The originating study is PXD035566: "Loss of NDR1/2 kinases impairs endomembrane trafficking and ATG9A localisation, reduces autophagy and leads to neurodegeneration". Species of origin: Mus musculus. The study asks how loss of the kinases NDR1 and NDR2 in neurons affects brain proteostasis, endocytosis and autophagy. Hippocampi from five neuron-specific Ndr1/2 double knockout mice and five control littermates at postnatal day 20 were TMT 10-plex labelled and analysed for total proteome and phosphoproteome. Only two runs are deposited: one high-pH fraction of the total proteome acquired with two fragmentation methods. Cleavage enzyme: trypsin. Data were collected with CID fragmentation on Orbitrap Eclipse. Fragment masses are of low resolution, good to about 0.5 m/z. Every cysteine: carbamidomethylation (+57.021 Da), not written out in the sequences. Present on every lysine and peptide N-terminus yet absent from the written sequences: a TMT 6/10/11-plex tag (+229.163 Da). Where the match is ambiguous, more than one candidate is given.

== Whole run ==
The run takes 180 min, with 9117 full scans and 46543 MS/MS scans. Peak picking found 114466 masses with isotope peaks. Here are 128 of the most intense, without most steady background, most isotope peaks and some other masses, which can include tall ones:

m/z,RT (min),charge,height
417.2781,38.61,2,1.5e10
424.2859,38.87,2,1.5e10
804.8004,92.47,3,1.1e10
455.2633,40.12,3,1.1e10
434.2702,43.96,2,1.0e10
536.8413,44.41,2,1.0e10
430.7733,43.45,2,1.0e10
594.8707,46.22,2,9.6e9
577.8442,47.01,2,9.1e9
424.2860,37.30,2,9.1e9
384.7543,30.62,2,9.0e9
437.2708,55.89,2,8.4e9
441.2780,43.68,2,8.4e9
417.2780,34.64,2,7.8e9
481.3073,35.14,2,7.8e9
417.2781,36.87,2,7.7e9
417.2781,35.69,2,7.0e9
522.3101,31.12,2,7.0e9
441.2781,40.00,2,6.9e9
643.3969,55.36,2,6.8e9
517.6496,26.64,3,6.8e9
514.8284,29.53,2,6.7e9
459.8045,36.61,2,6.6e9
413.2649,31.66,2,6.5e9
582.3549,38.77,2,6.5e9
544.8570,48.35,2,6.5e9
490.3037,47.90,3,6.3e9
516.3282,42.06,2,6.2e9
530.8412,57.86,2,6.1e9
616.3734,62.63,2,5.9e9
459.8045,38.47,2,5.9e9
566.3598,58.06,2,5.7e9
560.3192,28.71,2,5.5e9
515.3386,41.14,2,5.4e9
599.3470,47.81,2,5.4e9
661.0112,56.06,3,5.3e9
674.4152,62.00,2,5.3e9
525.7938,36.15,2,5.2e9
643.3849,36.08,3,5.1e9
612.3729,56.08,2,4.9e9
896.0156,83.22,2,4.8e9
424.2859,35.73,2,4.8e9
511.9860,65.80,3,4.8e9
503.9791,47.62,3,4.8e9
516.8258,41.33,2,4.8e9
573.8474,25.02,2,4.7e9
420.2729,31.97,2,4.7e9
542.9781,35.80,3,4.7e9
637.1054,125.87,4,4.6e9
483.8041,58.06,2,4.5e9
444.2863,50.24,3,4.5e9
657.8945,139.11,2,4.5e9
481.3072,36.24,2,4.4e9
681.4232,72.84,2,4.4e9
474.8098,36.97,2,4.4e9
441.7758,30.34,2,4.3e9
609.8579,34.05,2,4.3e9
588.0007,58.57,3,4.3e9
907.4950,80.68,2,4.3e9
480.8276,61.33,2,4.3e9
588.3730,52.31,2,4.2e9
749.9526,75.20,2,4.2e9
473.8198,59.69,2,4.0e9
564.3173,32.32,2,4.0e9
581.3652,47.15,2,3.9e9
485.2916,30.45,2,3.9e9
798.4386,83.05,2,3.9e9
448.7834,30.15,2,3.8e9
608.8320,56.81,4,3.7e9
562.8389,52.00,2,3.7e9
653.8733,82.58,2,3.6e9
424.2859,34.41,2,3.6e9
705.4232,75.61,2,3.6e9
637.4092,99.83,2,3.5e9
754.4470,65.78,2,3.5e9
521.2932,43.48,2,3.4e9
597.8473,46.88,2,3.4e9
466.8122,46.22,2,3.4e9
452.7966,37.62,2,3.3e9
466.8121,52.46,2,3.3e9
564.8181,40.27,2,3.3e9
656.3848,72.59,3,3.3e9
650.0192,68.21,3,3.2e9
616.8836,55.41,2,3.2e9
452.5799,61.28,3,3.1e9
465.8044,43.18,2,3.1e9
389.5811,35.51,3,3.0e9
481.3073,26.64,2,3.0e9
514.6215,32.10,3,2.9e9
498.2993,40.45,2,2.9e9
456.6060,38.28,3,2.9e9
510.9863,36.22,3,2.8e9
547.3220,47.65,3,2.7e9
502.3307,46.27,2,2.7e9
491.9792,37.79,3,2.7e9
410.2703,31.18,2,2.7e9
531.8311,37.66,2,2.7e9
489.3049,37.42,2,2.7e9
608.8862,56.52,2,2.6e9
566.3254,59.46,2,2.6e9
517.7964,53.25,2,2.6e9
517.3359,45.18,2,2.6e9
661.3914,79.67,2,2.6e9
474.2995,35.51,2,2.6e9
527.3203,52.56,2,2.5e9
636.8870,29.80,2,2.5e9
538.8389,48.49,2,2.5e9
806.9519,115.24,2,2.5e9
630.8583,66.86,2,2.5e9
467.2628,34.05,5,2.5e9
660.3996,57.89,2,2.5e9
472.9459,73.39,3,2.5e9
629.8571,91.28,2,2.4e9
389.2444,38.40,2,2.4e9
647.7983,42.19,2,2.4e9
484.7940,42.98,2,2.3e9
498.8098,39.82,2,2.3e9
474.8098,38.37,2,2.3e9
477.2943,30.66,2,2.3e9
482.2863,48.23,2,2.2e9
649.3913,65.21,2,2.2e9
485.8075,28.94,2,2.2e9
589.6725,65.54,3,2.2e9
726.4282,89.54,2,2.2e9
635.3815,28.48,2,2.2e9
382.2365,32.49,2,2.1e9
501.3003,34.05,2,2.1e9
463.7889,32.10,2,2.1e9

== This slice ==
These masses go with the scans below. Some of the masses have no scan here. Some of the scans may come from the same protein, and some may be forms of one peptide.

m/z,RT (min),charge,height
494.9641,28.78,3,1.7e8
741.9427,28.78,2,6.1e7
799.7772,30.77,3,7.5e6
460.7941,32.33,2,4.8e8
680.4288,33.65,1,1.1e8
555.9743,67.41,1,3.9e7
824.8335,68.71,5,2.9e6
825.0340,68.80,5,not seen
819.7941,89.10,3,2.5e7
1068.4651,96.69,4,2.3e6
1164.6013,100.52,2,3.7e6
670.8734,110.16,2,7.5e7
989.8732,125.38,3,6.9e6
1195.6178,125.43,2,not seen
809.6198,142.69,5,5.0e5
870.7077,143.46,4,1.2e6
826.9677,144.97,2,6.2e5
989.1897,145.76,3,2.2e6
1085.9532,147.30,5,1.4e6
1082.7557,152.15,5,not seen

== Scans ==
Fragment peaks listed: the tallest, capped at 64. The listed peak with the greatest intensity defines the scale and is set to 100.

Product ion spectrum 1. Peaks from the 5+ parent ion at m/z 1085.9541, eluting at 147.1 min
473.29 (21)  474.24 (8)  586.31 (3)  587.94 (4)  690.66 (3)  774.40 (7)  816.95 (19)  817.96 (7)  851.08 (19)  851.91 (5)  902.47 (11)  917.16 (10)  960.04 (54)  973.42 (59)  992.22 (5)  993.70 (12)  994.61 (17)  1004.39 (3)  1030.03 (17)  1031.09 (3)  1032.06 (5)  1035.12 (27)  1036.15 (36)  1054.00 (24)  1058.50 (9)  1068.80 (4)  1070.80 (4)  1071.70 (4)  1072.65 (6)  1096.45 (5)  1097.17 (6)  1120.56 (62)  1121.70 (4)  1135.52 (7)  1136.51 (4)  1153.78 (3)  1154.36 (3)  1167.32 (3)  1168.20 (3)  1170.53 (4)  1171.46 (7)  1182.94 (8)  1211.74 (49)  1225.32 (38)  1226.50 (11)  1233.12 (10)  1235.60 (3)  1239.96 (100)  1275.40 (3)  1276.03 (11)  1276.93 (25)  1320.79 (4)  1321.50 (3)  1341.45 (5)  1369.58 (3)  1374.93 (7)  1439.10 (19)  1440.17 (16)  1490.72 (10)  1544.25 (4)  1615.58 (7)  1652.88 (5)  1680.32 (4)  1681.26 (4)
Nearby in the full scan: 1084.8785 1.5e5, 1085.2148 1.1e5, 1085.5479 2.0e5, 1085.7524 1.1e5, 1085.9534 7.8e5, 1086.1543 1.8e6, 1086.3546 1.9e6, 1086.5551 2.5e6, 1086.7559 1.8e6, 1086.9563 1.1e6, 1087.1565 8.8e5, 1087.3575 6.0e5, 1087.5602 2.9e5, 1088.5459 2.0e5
Best match: RIEVEQALAHPYLEQYYDPSDEPIAEAPFKFDM[Oxidation]ELDDLPK (strong)
From: Mitogen-activated protein kinase 1 (Mapk1, P63085)
Peak labels: 1239.96: b9 | 1211.74: a9 | 1035.12: y13(2+) | 473.29: y2 | 1439.10: b22(2+) | 993.70: y22(3+) | 1276.03: y18(2+) | 1058.50: y7 | 474.24: y2 iso1 | 1070.80: y14(2+) | 1320.79: y9 | 1167.32: b17(2+) | 586.31: y3

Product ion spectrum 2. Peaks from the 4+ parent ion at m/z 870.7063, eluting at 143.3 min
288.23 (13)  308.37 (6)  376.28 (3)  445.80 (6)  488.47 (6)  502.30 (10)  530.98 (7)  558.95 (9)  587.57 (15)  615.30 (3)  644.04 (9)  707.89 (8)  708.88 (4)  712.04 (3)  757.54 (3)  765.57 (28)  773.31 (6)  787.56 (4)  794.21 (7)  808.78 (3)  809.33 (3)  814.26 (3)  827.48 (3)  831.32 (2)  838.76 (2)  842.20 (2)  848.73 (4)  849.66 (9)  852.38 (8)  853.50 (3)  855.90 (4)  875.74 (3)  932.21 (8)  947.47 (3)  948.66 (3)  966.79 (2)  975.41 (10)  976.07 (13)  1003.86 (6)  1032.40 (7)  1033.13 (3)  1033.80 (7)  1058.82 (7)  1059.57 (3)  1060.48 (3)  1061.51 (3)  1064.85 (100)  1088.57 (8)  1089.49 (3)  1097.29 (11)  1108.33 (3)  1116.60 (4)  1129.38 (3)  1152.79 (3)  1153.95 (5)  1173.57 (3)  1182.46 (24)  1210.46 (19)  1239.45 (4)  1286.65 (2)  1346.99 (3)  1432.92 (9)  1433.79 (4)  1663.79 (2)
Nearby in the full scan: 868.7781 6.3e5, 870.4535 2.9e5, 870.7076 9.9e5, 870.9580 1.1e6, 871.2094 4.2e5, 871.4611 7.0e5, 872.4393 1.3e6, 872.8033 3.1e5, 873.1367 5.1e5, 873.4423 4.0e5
Best match: RNDFQLIGIQDGYLSLLQDSGEVREDLR via the M+1 peak (weak); or RNDFQLIGIQDGYLSLLQ[Deamidated]DSGEVREDLR (very weak); or RNDFQLIGIQ[Deamidated]DGYLSLLQDSGEVREDLR (very weak)
From: Eukaryotic translation initiation factor 5A-1 (Eif5a, P63242)
Peak labels, taking the likeliest candidate: 1064.85: b26(3+) | 765.57: b11(2+) or y13(2+) | 1182.46: y21(2+) | 1210.46: b19(2+) | 587.57: b8(2+) | 288.23: y2 | 1097.29: y19(2+) | 975.41: y17(2+) or b15(2+) | 502.30: b6(2+) | 1432.92: y25(2+) | 558.95: b7(2+) | 644.04: b9(2+) | 707.89: b10(2+) | 932.21: b14(2+) | 530.98: y9(2+) | 445.80: b5(2+) | 308.37: b3(2+) | 787.56: y6 | 1116.60: b7 | 1060.48: y9 | 1152.79: b18(2+) | 615.30: b3 | 1033.13: y18(2+) | 1061.51: y9 iso1

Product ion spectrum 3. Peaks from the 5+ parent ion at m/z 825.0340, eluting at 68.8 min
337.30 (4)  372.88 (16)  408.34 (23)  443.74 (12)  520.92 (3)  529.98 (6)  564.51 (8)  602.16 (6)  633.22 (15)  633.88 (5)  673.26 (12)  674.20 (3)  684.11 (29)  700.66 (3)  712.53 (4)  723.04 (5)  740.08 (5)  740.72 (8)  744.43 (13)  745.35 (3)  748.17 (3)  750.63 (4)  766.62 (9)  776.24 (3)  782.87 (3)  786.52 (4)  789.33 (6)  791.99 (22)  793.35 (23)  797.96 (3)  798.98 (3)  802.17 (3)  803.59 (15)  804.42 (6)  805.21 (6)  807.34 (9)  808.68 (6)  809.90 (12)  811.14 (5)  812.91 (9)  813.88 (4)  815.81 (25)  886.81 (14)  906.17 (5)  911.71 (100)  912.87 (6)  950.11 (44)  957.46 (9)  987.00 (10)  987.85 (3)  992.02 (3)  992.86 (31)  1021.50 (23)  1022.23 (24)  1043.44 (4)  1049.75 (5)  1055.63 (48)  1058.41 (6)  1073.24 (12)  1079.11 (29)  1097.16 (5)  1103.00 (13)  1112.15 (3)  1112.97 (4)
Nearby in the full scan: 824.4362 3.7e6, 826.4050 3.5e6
Best match: VTTAAAAAATSQDPEQHLTELREPASGTNQRQPSK via the M+1 peak (strong)
From: COP9 signalosome complex subunit 7a (Cops7a, Q9CZ04)
Peak labels: 911.71: y22(3+) | 1055.63: y26(3+) | 950.11: y23(3+) | 992.86: y24(3+) | 1079.11: y27(3+) | 372.88: b6(2+) | 886.81: b8 | 1103.00: y28(3+) or b20-H2O(2+) | 744.43: b6 | 745.35: b6 iso1

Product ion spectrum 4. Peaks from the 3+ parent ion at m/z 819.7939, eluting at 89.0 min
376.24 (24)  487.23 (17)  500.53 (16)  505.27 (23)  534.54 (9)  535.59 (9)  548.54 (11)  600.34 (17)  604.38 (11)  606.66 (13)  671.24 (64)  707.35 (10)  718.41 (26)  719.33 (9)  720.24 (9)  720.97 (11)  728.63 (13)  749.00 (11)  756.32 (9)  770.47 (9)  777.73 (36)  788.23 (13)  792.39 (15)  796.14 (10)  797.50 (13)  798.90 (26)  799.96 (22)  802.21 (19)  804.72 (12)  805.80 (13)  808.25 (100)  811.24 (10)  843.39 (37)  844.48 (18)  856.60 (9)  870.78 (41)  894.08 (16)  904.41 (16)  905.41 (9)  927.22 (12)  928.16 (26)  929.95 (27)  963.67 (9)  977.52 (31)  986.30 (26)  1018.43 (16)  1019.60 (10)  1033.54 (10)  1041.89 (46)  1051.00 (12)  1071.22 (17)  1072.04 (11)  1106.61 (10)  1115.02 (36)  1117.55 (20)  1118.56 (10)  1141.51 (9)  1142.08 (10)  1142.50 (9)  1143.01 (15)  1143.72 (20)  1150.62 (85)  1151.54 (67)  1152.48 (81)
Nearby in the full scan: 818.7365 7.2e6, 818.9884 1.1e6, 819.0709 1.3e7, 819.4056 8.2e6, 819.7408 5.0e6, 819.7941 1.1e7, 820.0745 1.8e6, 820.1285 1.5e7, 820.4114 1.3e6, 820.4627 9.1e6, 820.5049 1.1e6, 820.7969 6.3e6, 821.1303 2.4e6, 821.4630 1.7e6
Best match: SGLLAGDRLVEVNGENVEK (very strong)
From: Na(+)/H(+) exchange regulatory cofactor NHE-RF1 (Nherf1, P70441)
Peak labels: 808.25: y12(2+) | 671.24: b11(2+) or b5 | 1041.89: b18(2+) | 870.78: b15(2+) | 843.39: b7 | 777.73: b13(2+) | 977.52: b17(2+) | 929.95: y15(2+) | 718.41: y4 | 986.30: y16(2+) | 376.24: y1 | 505.27: y2 | 1117.55: y8 | 844.48: b7 iso1 | 487.23: b3 | 1071.22: y18(2+) | 600.34: b4 | 904.41: y6 | 1018.43: y7 | 894.08: y14(2+) | 604.38: y3 | 1019.60: y7 iso1 | 1118.56: y8 iso1 | 905.41: y6 iso1 | 719.33: y4 iso1

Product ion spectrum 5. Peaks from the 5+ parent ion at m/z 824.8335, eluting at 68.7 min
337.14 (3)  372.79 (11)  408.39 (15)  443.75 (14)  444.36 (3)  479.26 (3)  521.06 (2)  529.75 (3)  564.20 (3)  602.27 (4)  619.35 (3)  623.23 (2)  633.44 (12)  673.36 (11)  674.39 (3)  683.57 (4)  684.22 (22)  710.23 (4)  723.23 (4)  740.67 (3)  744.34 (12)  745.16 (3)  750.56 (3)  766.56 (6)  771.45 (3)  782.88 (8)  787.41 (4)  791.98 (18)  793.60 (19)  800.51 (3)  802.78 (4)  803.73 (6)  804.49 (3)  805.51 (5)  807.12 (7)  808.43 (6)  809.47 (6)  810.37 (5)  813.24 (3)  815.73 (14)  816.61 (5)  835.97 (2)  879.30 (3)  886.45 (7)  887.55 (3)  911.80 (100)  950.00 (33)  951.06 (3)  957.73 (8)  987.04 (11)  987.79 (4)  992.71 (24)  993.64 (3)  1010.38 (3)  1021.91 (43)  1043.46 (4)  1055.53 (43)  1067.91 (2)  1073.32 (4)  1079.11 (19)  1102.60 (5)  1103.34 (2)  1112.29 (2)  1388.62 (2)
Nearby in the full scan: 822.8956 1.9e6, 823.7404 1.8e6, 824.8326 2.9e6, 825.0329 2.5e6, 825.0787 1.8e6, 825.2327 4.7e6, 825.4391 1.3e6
Best match: VTTAAAAAATSQDPEQHLTELREPASGTNQRQPSK (very strong)
From: COP9 signalosome complex subunit 7a (Cops7a, Q9CZ04)
Peak labels: 911.80: y22(3+) | 1021.91: y25(3+) | 1055.53: y26(3+) or y17-H2O(2+) | 950.00: y23(3+) | 992.71: y24(3+) | 1079.11: y27(3+) | 793.60: y19(3+) | 408.39: b7(2+) | 443.75: b8(2+) | 744.34: b6 | 372.79: b6(2+) | 673.36: b5 | 957.73: b9 | 886.45: b8 | 602.27: b4 | 674.39: b5 iso1 | 887.55: b8 iso1 | 745.16: b6 iso1 | 1388.62: b13

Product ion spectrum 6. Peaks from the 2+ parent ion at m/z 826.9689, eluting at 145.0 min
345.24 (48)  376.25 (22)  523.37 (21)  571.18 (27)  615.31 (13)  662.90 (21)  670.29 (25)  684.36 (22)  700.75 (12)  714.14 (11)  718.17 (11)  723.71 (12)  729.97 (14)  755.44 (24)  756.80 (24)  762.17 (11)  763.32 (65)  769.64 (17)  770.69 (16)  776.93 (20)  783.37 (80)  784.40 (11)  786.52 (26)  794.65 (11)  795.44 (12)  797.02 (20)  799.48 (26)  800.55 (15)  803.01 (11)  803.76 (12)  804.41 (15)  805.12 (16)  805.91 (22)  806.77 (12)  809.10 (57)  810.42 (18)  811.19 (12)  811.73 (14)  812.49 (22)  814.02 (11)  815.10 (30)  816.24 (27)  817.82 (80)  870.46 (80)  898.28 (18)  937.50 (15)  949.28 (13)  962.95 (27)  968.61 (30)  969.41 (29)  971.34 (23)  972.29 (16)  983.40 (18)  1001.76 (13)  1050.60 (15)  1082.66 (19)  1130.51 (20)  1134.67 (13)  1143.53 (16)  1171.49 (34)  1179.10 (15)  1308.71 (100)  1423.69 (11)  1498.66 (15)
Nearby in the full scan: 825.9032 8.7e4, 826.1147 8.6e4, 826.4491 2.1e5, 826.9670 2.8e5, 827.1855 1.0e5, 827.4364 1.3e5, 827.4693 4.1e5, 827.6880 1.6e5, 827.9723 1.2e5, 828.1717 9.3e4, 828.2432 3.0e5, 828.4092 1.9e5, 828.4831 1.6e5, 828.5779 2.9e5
Best match: DPEIADLFFK (very strong)
From: Serine/threonine-protein kinase TAO3 (Taok3, Q8BYC6)
Peak labels: 1308.71: y9 | 783.37: y4 | 870.46: b6 | 817.82: precursor-H2O(2+) | 345.24: b1 | 571.18: b3 | 670.29: y3 | 755.44: b5 | 684.36: b4 | 376.25: y1 | 523.37: y2 | 1130.51: b8 | 1082.66: y7 | 898.28: y5 | 983.40: b7 | 784.40: y4 iso1

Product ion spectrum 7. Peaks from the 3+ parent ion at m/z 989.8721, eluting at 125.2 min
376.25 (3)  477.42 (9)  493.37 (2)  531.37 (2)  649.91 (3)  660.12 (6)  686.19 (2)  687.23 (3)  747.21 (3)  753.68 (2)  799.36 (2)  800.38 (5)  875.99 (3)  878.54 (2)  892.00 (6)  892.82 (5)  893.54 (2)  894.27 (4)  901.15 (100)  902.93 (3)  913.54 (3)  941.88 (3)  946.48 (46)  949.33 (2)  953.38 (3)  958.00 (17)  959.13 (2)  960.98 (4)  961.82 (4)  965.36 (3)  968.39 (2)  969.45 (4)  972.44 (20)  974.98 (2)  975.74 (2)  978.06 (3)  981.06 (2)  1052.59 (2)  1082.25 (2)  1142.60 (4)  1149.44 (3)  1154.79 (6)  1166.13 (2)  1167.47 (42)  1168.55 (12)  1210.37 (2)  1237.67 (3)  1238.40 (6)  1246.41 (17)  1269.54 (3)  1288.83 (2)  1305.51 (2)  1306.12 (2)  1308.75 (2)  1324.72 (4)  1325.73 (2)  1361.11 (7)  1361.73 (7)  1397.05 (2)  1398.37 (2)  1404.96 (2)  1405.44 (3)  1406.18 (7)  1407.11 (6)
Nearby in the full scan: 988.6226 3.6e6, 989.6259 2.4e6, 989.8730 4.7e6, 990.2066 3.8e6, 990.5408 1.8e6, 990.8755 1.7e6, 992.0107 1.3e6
Best match: EATESFASDP[Oxidation]ILYRPVAVALDTK (moderate)
From: Pyruvate kinase PKM (Pkm, P52480), if the peptide is right
Peak labels: 901.15: y14(2+) | 946.48: y7 | 1167.47: b9 | 1246.41: b21(2+) | 1168.55: b9 iso1 | 477.42: y2 | 1154.79: y19(2+) | 660.12: b4 | 961.82: b15(2+) | 1142.60: y9 | 894.27: b6 | 649.91: y10(2+) | 1269.54: y21(2+) | 965.36: b7 | 913.54: b14(2+) | 747.21: b5 | 1149.44: b9-H2O | 376.25: y1

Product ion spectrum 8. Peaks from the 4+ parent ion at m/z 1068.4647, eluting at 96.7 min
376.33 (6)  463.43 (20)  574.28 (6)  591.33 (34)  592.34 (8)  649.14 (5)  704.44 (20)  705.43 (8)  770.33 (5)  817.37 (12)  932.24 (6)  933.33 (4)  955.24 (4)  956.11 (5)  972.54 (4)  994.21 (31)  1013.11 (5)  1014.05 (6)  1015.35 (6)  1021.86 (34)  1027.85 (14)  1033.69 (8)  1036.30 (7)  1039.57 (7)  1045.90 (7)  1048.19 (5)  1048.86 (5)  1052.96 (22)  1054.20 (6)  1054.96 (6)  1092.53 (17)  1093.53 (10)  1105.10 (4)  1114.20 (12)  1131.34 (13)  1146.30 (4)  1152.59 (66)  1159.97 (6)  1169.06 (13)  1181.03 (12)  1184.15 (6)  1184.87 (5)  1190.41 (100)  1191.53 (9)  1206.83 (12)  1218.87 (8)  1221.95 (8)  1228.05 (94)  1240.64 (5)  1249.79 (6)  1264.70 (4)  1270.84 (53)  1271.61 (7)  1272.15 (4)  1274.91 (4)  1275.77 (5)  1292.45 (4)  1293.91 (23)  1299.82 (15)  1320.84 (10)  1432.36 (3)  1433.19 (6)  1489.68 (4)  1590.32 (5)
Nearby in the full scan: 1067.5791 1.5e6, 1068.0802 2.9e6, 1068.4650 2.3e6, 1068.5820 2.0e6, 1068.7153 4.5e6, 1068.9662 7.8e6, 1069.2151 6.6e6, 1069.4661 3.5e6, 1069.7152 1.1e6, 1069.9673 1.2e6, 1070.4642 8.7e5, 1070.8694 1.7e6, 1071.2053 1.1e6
Best match: YGCCPM[Oxidation]PNAICCSDHLHCCPQDTVCDLIQSK (very strong)
From: Progranulin (Grn, P28798)
Peak labels: 1228.05: y18(2+) | 1152.59: b26(3+) | 591.33: y3 | 994.21: b22(3+) | 704.44: y4 | 463.43: y2 | 1092.53: y7 | 1027.85: b23(3+) | 817.37: y5 | 1114.20: b25(3+) | 1093.53: y7 iso1 | 592.34: y3 iso1 | 705.43: y4 iso1 | 1159.97: b17(2+) | 376.33: y1 | 574.28: y3-NH3 | 1590.32: b24(2+) | 770.33: b4

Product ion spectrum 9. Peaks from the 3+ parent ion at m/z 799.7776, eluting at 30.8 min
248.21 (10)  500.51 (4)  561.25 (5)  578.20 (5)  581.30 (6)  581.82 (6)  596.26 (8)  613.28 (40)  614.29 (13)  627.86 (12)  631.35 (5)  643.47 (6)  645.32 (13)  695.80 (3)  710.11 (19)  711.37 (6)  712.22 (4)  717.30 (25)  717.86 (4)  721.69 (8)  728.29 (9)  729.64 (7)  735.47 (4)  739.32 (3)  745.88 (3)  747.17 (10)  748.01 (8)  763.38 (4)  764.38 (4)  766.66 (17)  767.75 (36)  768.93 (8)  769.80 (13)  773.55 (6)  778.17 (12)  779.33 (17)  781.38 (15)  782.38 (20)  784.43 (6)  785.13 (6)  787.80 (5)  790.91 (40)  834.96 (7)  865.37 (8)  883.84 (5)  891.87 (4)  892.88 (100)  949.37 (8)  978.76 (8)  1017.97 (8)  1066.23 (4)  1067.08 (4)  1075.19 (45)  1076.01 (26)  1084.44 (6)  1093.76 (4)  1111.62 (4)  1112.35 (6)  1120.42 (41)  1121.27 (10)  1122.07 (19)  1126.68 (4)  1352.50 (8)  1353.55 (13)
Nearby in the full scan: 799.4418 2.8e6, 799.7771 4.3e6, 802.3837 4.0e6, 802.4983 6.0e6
Best match: unassigned

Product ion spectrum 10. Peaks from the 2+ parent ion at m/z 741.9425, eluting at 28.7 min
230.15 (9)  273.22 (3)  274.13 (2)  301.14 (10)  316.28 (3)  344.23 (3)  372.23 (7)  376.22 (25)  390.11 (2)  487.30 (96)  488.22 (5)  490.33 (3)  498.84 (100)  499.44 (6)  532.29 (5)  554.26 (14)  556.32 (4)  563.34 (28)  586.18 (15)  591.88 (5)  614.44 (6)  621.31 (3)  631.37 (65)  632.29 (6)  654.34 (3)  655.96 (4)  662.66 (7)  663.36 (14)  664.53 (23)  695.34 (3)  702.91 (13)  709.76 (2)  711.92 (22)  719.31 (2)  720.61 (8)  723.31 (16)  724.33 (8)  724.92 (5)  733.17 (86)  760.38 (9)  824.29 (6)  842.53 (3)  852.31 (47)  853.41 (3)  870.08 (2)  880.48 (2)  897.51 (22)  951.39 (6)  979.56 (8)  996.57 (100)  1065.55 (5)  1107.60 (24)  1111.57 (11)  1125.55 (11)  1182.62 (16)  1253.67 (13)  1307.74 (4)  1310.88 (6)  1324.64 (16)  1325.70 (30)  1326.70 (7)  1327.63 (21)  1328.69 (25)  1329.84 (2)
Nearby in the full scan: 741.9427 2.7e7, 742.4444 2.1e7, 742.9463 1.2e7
Best match: AADVHEVRK (very strong)
From: Pyruvate kinase PKM (Pkm, P52480)
Peak labels: 498.84: y6(2+) | 996.57: y6 | 487.30: b3 | 733.17: precursor-H2O(2+) | 631.37: y3 | 852.31: b6 | 376.22: y1 | 1107.60: b8 | 897.51: y5 | 723.31: b5 | 1182.62: y8 | 586.18: b4 | 554.26: b8(2+) | 1111.57: y7 | 301.14: b1 | 760.38: y4 | 979.56: y6-NH3 | 724.33: b5 iso1 | 372.23: b2 | 632.29: y3 iso1 | 951.39: b7 | 614.44: y3-NH3 | 532.29: y2 | 488.22: b3 iso1 | 591.88: y8(2+) | 556.32: y7(2+) | 273.22: a1 | 344.23: a2 | 695.34: a5 | 853.41: b6 iso1 | 880.48: y5-NH3

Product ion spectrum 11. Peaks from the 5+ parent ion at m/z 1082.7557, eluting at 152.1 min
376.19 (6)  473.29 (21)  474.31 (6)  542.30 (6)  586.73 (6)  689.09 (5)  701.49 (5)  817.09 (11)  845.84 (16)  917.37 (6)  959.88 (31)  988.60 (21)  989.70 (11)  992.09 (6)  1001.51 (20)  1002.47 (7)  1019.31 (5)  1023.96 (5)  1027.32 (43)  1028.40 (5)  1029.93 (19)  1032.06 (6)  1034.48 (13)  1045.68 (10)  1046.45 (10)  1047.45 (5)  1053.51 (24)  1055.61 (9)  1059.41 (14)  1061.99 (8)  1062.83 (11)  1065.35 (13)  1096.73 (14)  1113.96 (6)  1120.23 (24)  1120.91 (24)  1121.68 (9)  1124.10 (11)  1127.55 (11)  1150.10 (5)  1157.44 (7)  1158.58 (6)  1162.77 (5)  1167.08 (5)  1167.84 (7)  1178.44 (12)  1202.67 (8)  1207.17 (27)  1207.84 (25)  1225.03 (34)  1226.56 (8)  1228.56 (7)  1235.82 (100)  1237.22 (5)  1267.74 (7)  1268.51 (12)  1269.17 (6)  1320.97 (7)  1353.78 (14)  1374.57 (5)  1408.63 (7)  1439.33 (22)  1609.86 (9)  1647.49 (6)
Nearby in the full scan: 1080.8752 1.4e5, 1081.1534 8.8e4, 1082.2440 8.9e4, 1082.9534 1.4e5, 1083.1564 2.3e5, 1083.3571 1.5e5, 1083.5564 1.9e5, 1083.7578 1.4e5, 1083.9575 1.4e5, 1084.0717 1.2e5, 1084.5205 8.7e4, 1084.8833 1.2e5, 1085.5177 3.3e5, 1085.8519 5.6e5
Relative to scan 1, the neutral mass is about 15.99 Da lighter. The peaks in common include that scan's b17(2+) and y2. Shifted by that mass, divided by the ion's charge: scan 1's y13(2+) to 1027.32, y14(2+) to 1062.83, y18(2+) to 1267.74, y22(3+) to 988.60.
Best match: RIEVEQALAHPYLEQYYDPSDEPIAEAPFKFDMELDDLPK (strong)
From: Mitogen-activated protein kinase 1 (Mapk1, P63085)
Peak labels: 1027.32: y13(2+) | 1225.03: b18(2+) | 959.88: b22(3+) | 1053.51: b25(3+) | 1120.23: b27(3+) | 988.60: y22(3+) | 473.29: y2 | 1029.93: b24(3+) | 1127.55: y15(2+) | 1062.83: y14(2+) | 1055.61: b7 | 1267.74: y18(2+) | 376.19: y1 | 474.31: y2 iso1 | 1167.08: b17(2+) | 689.09: b10(2+) | 1162.77: y16(2+) | 701.49: y4

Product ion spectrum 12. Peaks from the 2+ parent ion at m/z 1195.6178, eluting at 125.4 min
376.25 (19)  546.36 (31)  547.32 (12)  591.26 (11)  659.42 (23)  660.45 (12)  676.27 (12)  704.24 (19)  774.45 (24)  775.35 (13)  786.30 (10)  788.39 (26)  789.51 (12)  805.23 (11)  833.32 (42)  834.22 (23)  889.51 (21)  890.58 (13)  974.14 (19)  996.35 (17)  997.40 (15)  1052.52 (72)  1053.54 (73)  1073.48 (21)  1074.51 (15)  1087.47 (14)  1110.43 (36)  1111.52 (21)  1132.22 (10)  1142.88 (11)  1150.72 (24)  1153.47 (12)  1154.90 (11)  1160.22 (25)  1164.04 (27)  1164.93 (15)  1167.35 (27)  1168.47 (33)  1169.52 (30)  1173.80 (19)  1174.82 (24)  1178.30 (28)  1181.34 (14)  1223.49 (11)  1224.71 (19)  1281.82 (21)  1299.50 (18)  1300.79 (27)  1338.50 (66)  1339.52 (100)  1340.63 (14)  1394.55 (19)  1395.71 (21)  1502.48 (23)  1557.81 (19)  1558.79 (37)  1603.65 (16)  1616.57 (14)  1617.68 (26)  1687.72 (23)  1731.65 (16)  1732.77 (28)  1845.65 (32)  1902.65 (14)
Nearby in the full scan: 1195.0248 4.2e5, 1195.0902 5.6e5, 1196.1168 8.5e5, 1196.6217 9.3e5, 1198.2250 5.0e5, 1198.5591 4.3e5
Best match: GSCGLEYNLDYTELGLK (very strong)
From: Store-operated calcium entry-associated regulatory factor (Saraf, Q8R3Q0)
Peak labels: 1052.52: y7 | 1338.50: b10 | 833.32: b6 | 1110.43: b8 | 546.36: y3 | 788.39: y5 | 659.42: y4 | 834.22: b6 iso1 | 1111.52: b8 iso1 | 889.51: y6 | 704.24: b5 | 1557.81: y11 | 376.25: y1 | 1394.55: y10 | 996.35: b7 | 1731.65: b13 | 890.58: y6 iso1 | 676.27: a5 | 789.51: y5 iso1 | 547.32: y3 iso1 | 660.45: y4 iso1 | 1223.49: b9 | 805.23: a6 | 591.26: b4

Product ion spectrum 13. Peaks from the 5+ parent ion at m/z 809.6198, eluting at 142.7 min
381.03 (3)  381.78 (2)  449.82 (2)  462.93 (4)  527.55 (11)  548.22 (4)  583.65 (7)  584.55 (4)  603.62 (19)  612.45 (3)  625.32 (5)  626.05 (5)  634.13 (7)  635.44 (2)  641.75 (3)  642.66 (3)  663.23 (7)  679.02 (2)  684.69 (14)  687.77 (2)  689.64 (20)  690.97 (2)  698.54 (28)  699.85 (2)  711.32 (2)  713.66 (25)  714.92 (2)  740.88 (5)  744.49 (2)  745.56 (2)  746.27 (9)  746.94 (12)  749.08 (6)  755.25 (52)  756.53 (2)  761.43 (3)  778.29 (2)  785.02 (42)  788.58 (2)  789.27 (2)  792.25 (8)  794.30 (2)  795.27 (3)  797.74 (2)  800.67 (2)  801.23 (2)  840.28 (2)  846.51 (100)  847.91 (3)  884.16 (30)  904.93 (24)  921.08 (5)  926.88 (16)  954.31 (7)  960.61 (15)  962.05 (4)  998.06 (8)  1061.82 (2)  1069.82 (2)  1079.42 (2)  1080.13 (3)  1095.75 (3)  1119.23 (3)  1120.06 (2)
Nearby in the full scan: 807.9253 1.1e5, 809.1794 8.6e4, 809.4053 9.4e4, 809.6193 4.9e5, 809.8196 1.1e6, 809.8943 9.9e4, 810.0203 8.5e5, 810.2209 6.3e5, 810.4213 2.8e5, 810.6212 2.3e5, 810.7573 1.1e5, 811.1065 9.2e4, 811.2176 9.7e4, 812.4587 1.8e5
Best match: ITHEVDELTQIIADVSQDPTLPRTEDHPCQK (very strong)
From: DNA-directed RNA polymerase II subunit RPB9 (Polr2i, P60898)
Peak labels: 846.51: y20(3+) | 755.25: b11(2+) | 785.02: y18(3+) | 884.16: y21(3+) | 698.54: b10(2+) | 713.66: y16(3+) | 904.93: b14(2+) or y13(2+) | 926.88: y22(3+) | 684.69: y15(3+) | 527.55: b7(2+) | 761.43: y4

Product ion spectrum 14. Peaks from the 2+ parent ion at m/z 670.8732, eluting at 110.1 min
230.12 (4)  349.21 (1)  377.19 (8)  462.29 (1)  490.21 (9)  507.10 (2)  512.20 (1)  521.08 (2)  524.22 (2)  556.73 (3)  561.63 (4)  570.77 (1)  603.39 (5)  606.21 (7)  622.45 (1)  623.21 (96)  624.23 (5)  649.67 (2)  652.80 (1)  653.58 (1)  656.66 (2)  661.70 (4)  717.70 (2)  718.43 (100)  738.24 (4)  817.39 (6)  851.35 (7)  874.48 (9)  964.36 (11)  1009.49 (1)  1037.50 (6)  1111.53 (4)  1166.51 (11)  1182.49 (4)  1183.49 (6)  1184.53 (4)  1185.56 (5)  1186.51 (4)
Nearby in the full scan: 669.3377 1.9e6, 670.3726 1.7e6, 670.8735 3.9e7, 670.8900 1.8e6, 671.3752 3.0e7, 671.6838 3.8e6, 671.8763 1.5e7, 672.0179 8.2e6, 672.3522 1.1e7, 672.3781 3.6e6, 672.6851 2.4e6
Best match: FIIDVGYER (very strong)
From: Actin-related protein 3B (Actr3b, Q641P0)
Peak labels: 718.43: b4 | 623.21: y5 | 1166.51: b8 | 964.36: y8 | 874.48: b6 | 490.21: b2 | 377.19: b1 | 851.35: y7 | 606.21: y5-NH3 | 817.39: b5 | 1037.50: b7 | 603.39: b3 | 624.23: y5 iso1 | 738.24: y6 | 661.70: precursor-H2O(2+) | 524.22: y4 | 349.21: a1 | 462.29: a2

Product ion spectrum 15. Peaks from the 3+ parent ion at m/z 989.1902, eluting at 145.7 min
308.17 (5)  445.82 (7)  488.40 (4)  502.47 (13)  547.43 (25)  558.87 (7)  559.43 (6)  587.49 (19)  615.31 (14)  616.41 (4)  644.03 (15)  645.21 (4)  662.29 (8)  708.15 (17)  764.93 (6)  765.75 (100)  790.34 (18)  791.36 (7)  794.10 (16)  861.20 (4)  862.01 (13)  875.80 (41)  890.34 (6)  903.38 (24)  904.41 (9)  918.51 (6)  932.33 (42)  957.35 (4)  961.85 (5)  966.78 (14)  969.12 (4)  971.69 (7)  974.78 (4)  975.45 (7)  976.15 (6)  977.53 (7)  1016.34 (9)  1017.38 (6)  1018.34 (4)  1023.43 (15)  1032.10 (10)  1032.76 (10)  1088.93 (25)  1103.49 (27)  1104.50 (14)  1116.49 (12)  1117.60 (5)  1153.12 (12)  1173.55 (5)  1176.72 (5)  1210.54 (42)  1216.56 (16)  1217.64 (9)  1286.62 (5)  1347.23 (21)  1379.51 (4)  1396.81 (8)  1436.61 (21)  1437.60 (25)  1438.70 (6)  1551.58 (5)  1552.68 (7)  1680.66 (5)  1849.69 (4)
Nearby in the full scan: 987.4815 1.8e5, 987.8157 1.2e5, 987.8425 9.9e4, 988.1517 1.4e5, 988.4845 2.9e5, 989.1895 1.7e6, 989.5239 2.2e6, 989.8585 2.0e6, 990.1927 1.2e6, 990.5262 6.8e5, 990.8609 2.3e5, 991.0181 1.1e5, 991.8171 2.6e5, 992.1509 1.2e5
Best match: RNDFQLIGIQDGYLSLLQDSGEVR (very strong)
From: Eukaryotic translation initiation factor 5A-1 (Eif5a, P63242)
Peak labels: 765.75: b11(2+) | 1210.54: b19(2+) | 932.33: b14(2+) | 875.80: b13(2+) | 1103.49: y10 | 1088.93: b17(2+) | 903.38: y8 | 1436.61: y13 | 587.49: b8(2+) | 790.34: y7 | 708.15: b10(2+) | 794.10: b12(2+) | 1216.56: y11 | 644.03: b9(2+) | 1023.43: b16-NH3(2+) or b16-H2O(2+) | 615.31: b3 | 966.78: b15-H2O(2+) or b15-NH3(2+) | 1104.50: y10 iso1 | 502.47: b6(2+) | 1153.12: b18(2+) | 1116.49: b7 | 1032.10: b16(2+) | 1217.64: y11 iso1 | 904.41: y8 iso1 | 1016.34: y9 | 662.29: y6 | 445.82: b5(2+) | 558.87: b7(2+) | 791.36: y7 iso1 | 890.34: b5 | 1017.38: y9 iso1 | 1286.62: b9 | 308.17: b3(2+) | 1173.55: b8 | 1551.58: y14 | 1117.60: b7 iso1 | 616.41: b3 iso1 | 1379.51: y12

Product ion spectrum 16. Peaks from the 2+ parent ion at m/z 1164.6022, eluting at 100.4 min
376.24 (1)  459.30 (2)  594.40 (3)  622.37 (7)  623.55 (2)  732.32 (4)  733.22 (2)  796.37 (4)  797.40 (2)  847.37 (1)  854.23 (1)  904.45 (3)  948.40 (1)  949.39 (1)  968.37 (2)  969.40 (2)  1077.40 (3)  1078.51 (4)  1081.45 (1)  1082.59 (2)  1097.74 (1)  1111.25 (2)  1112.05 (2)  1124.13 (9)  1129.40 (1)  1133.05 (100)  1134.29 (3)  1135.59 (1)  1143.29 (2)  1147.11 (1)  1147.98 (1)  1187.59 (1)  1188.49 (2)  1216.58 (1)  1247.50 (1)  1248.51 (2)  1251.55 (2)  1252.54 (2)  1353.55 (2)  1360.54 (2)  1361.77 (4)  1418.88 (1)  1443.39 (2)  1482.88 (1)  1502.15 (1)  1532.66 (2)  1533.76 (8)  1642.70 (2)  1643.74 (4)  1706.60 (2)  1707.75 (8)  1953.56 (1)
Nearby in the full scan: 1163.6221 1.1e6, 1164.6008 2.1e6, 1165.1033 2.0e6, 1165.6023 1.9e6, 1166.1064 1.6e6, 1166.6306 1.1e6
Best match: ATGYPQTEGLLGDCM[Oxidation]LK (strong)
From: Endophilin-A3 (Sh3gl3, Q62421)
Peak labels: 622.37: b4 | 796.37: y4 | 732.32: y11-H2O(2+) | 594.40: a4 | 1077.40: b8 | 623.55: b4 iso1 | 1532.66: b13 | 968.37: y6 | 797.40: y4 iso1 | 847.37: b6 | 948.40: b7 | 1081.45: y7 | 1247.50: b10

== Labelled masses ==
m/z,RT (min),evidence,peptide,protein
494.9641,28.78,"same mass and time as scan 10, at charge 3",AADVHEVRK,Pkm
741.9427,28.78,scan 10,AADVHEVRK,Pkm
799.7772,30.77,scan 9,not assigned,-
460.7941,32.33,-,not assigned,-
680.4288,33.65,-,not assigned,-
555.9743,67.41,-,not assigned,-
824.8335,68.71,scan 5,VTTAAAAAATSQDPEQHLTELREPASGTNQRQPSK,Cops7a
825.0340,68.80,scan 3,VTTAAAAAATSQDPEQHLTELREPASGTNQRQPSK via the M+1 peak,Cops7a
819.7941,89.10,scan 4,SGLLAGDRLVEVNGENVEK,Nherf1
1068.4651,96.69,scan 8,YGCCPM[Oxidation]PNAICCSDHLHCCPQDTVCDLIQSK,Grn
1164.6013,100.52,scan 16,ATGYPQTEGLLGDCM[Oxidation]LK,Sh3gl3
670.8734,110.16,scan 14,FIIDVGYER,Actr3b
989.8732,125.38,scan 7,EATESFASDP[Oxidation]ILYRPVAVALDTK (uncertain),"Pkm, if the peptide is right"
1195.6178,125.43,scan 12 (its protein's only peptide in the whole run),GSCGLEYNLDYTELGLK,Saraf (rests on one peptide)
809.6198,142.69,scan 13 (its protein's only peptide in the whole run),ITHEVDELTQIIADVSQDPTLPRTEDHPCQK,Polr2i (rests on one peptide)
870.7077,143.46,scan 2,RNDFQLIGIQDGYLSLLQDSGEVREDLR via the M+1 peak (modification uncertain),Eif5a
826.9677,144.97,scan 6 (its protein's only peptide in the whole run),DPEIADLFFK,Taok3 (rests on one peptide)
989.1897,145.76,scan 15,RNDFQLIGIQDGYLSLLQDSGEVR,Eif5a
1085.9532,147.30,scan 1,RIEVEQALAHPYLEQYYDPSDEPIAEAPFKFDM[Oxidation]ELDDLPK,Mapk1
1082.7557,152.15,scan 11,RIEVEQALAHPYLEQYYDPSDEPIAEAPFKFDMELDDLPK,Mapk1

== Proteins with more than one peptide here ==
- Scans 2 and 15: 2 peptides of Eukaryotic translation initiation factor 5A-1 (Eif5a, P63242). These scans cover residues 86-113 of its 154 residues.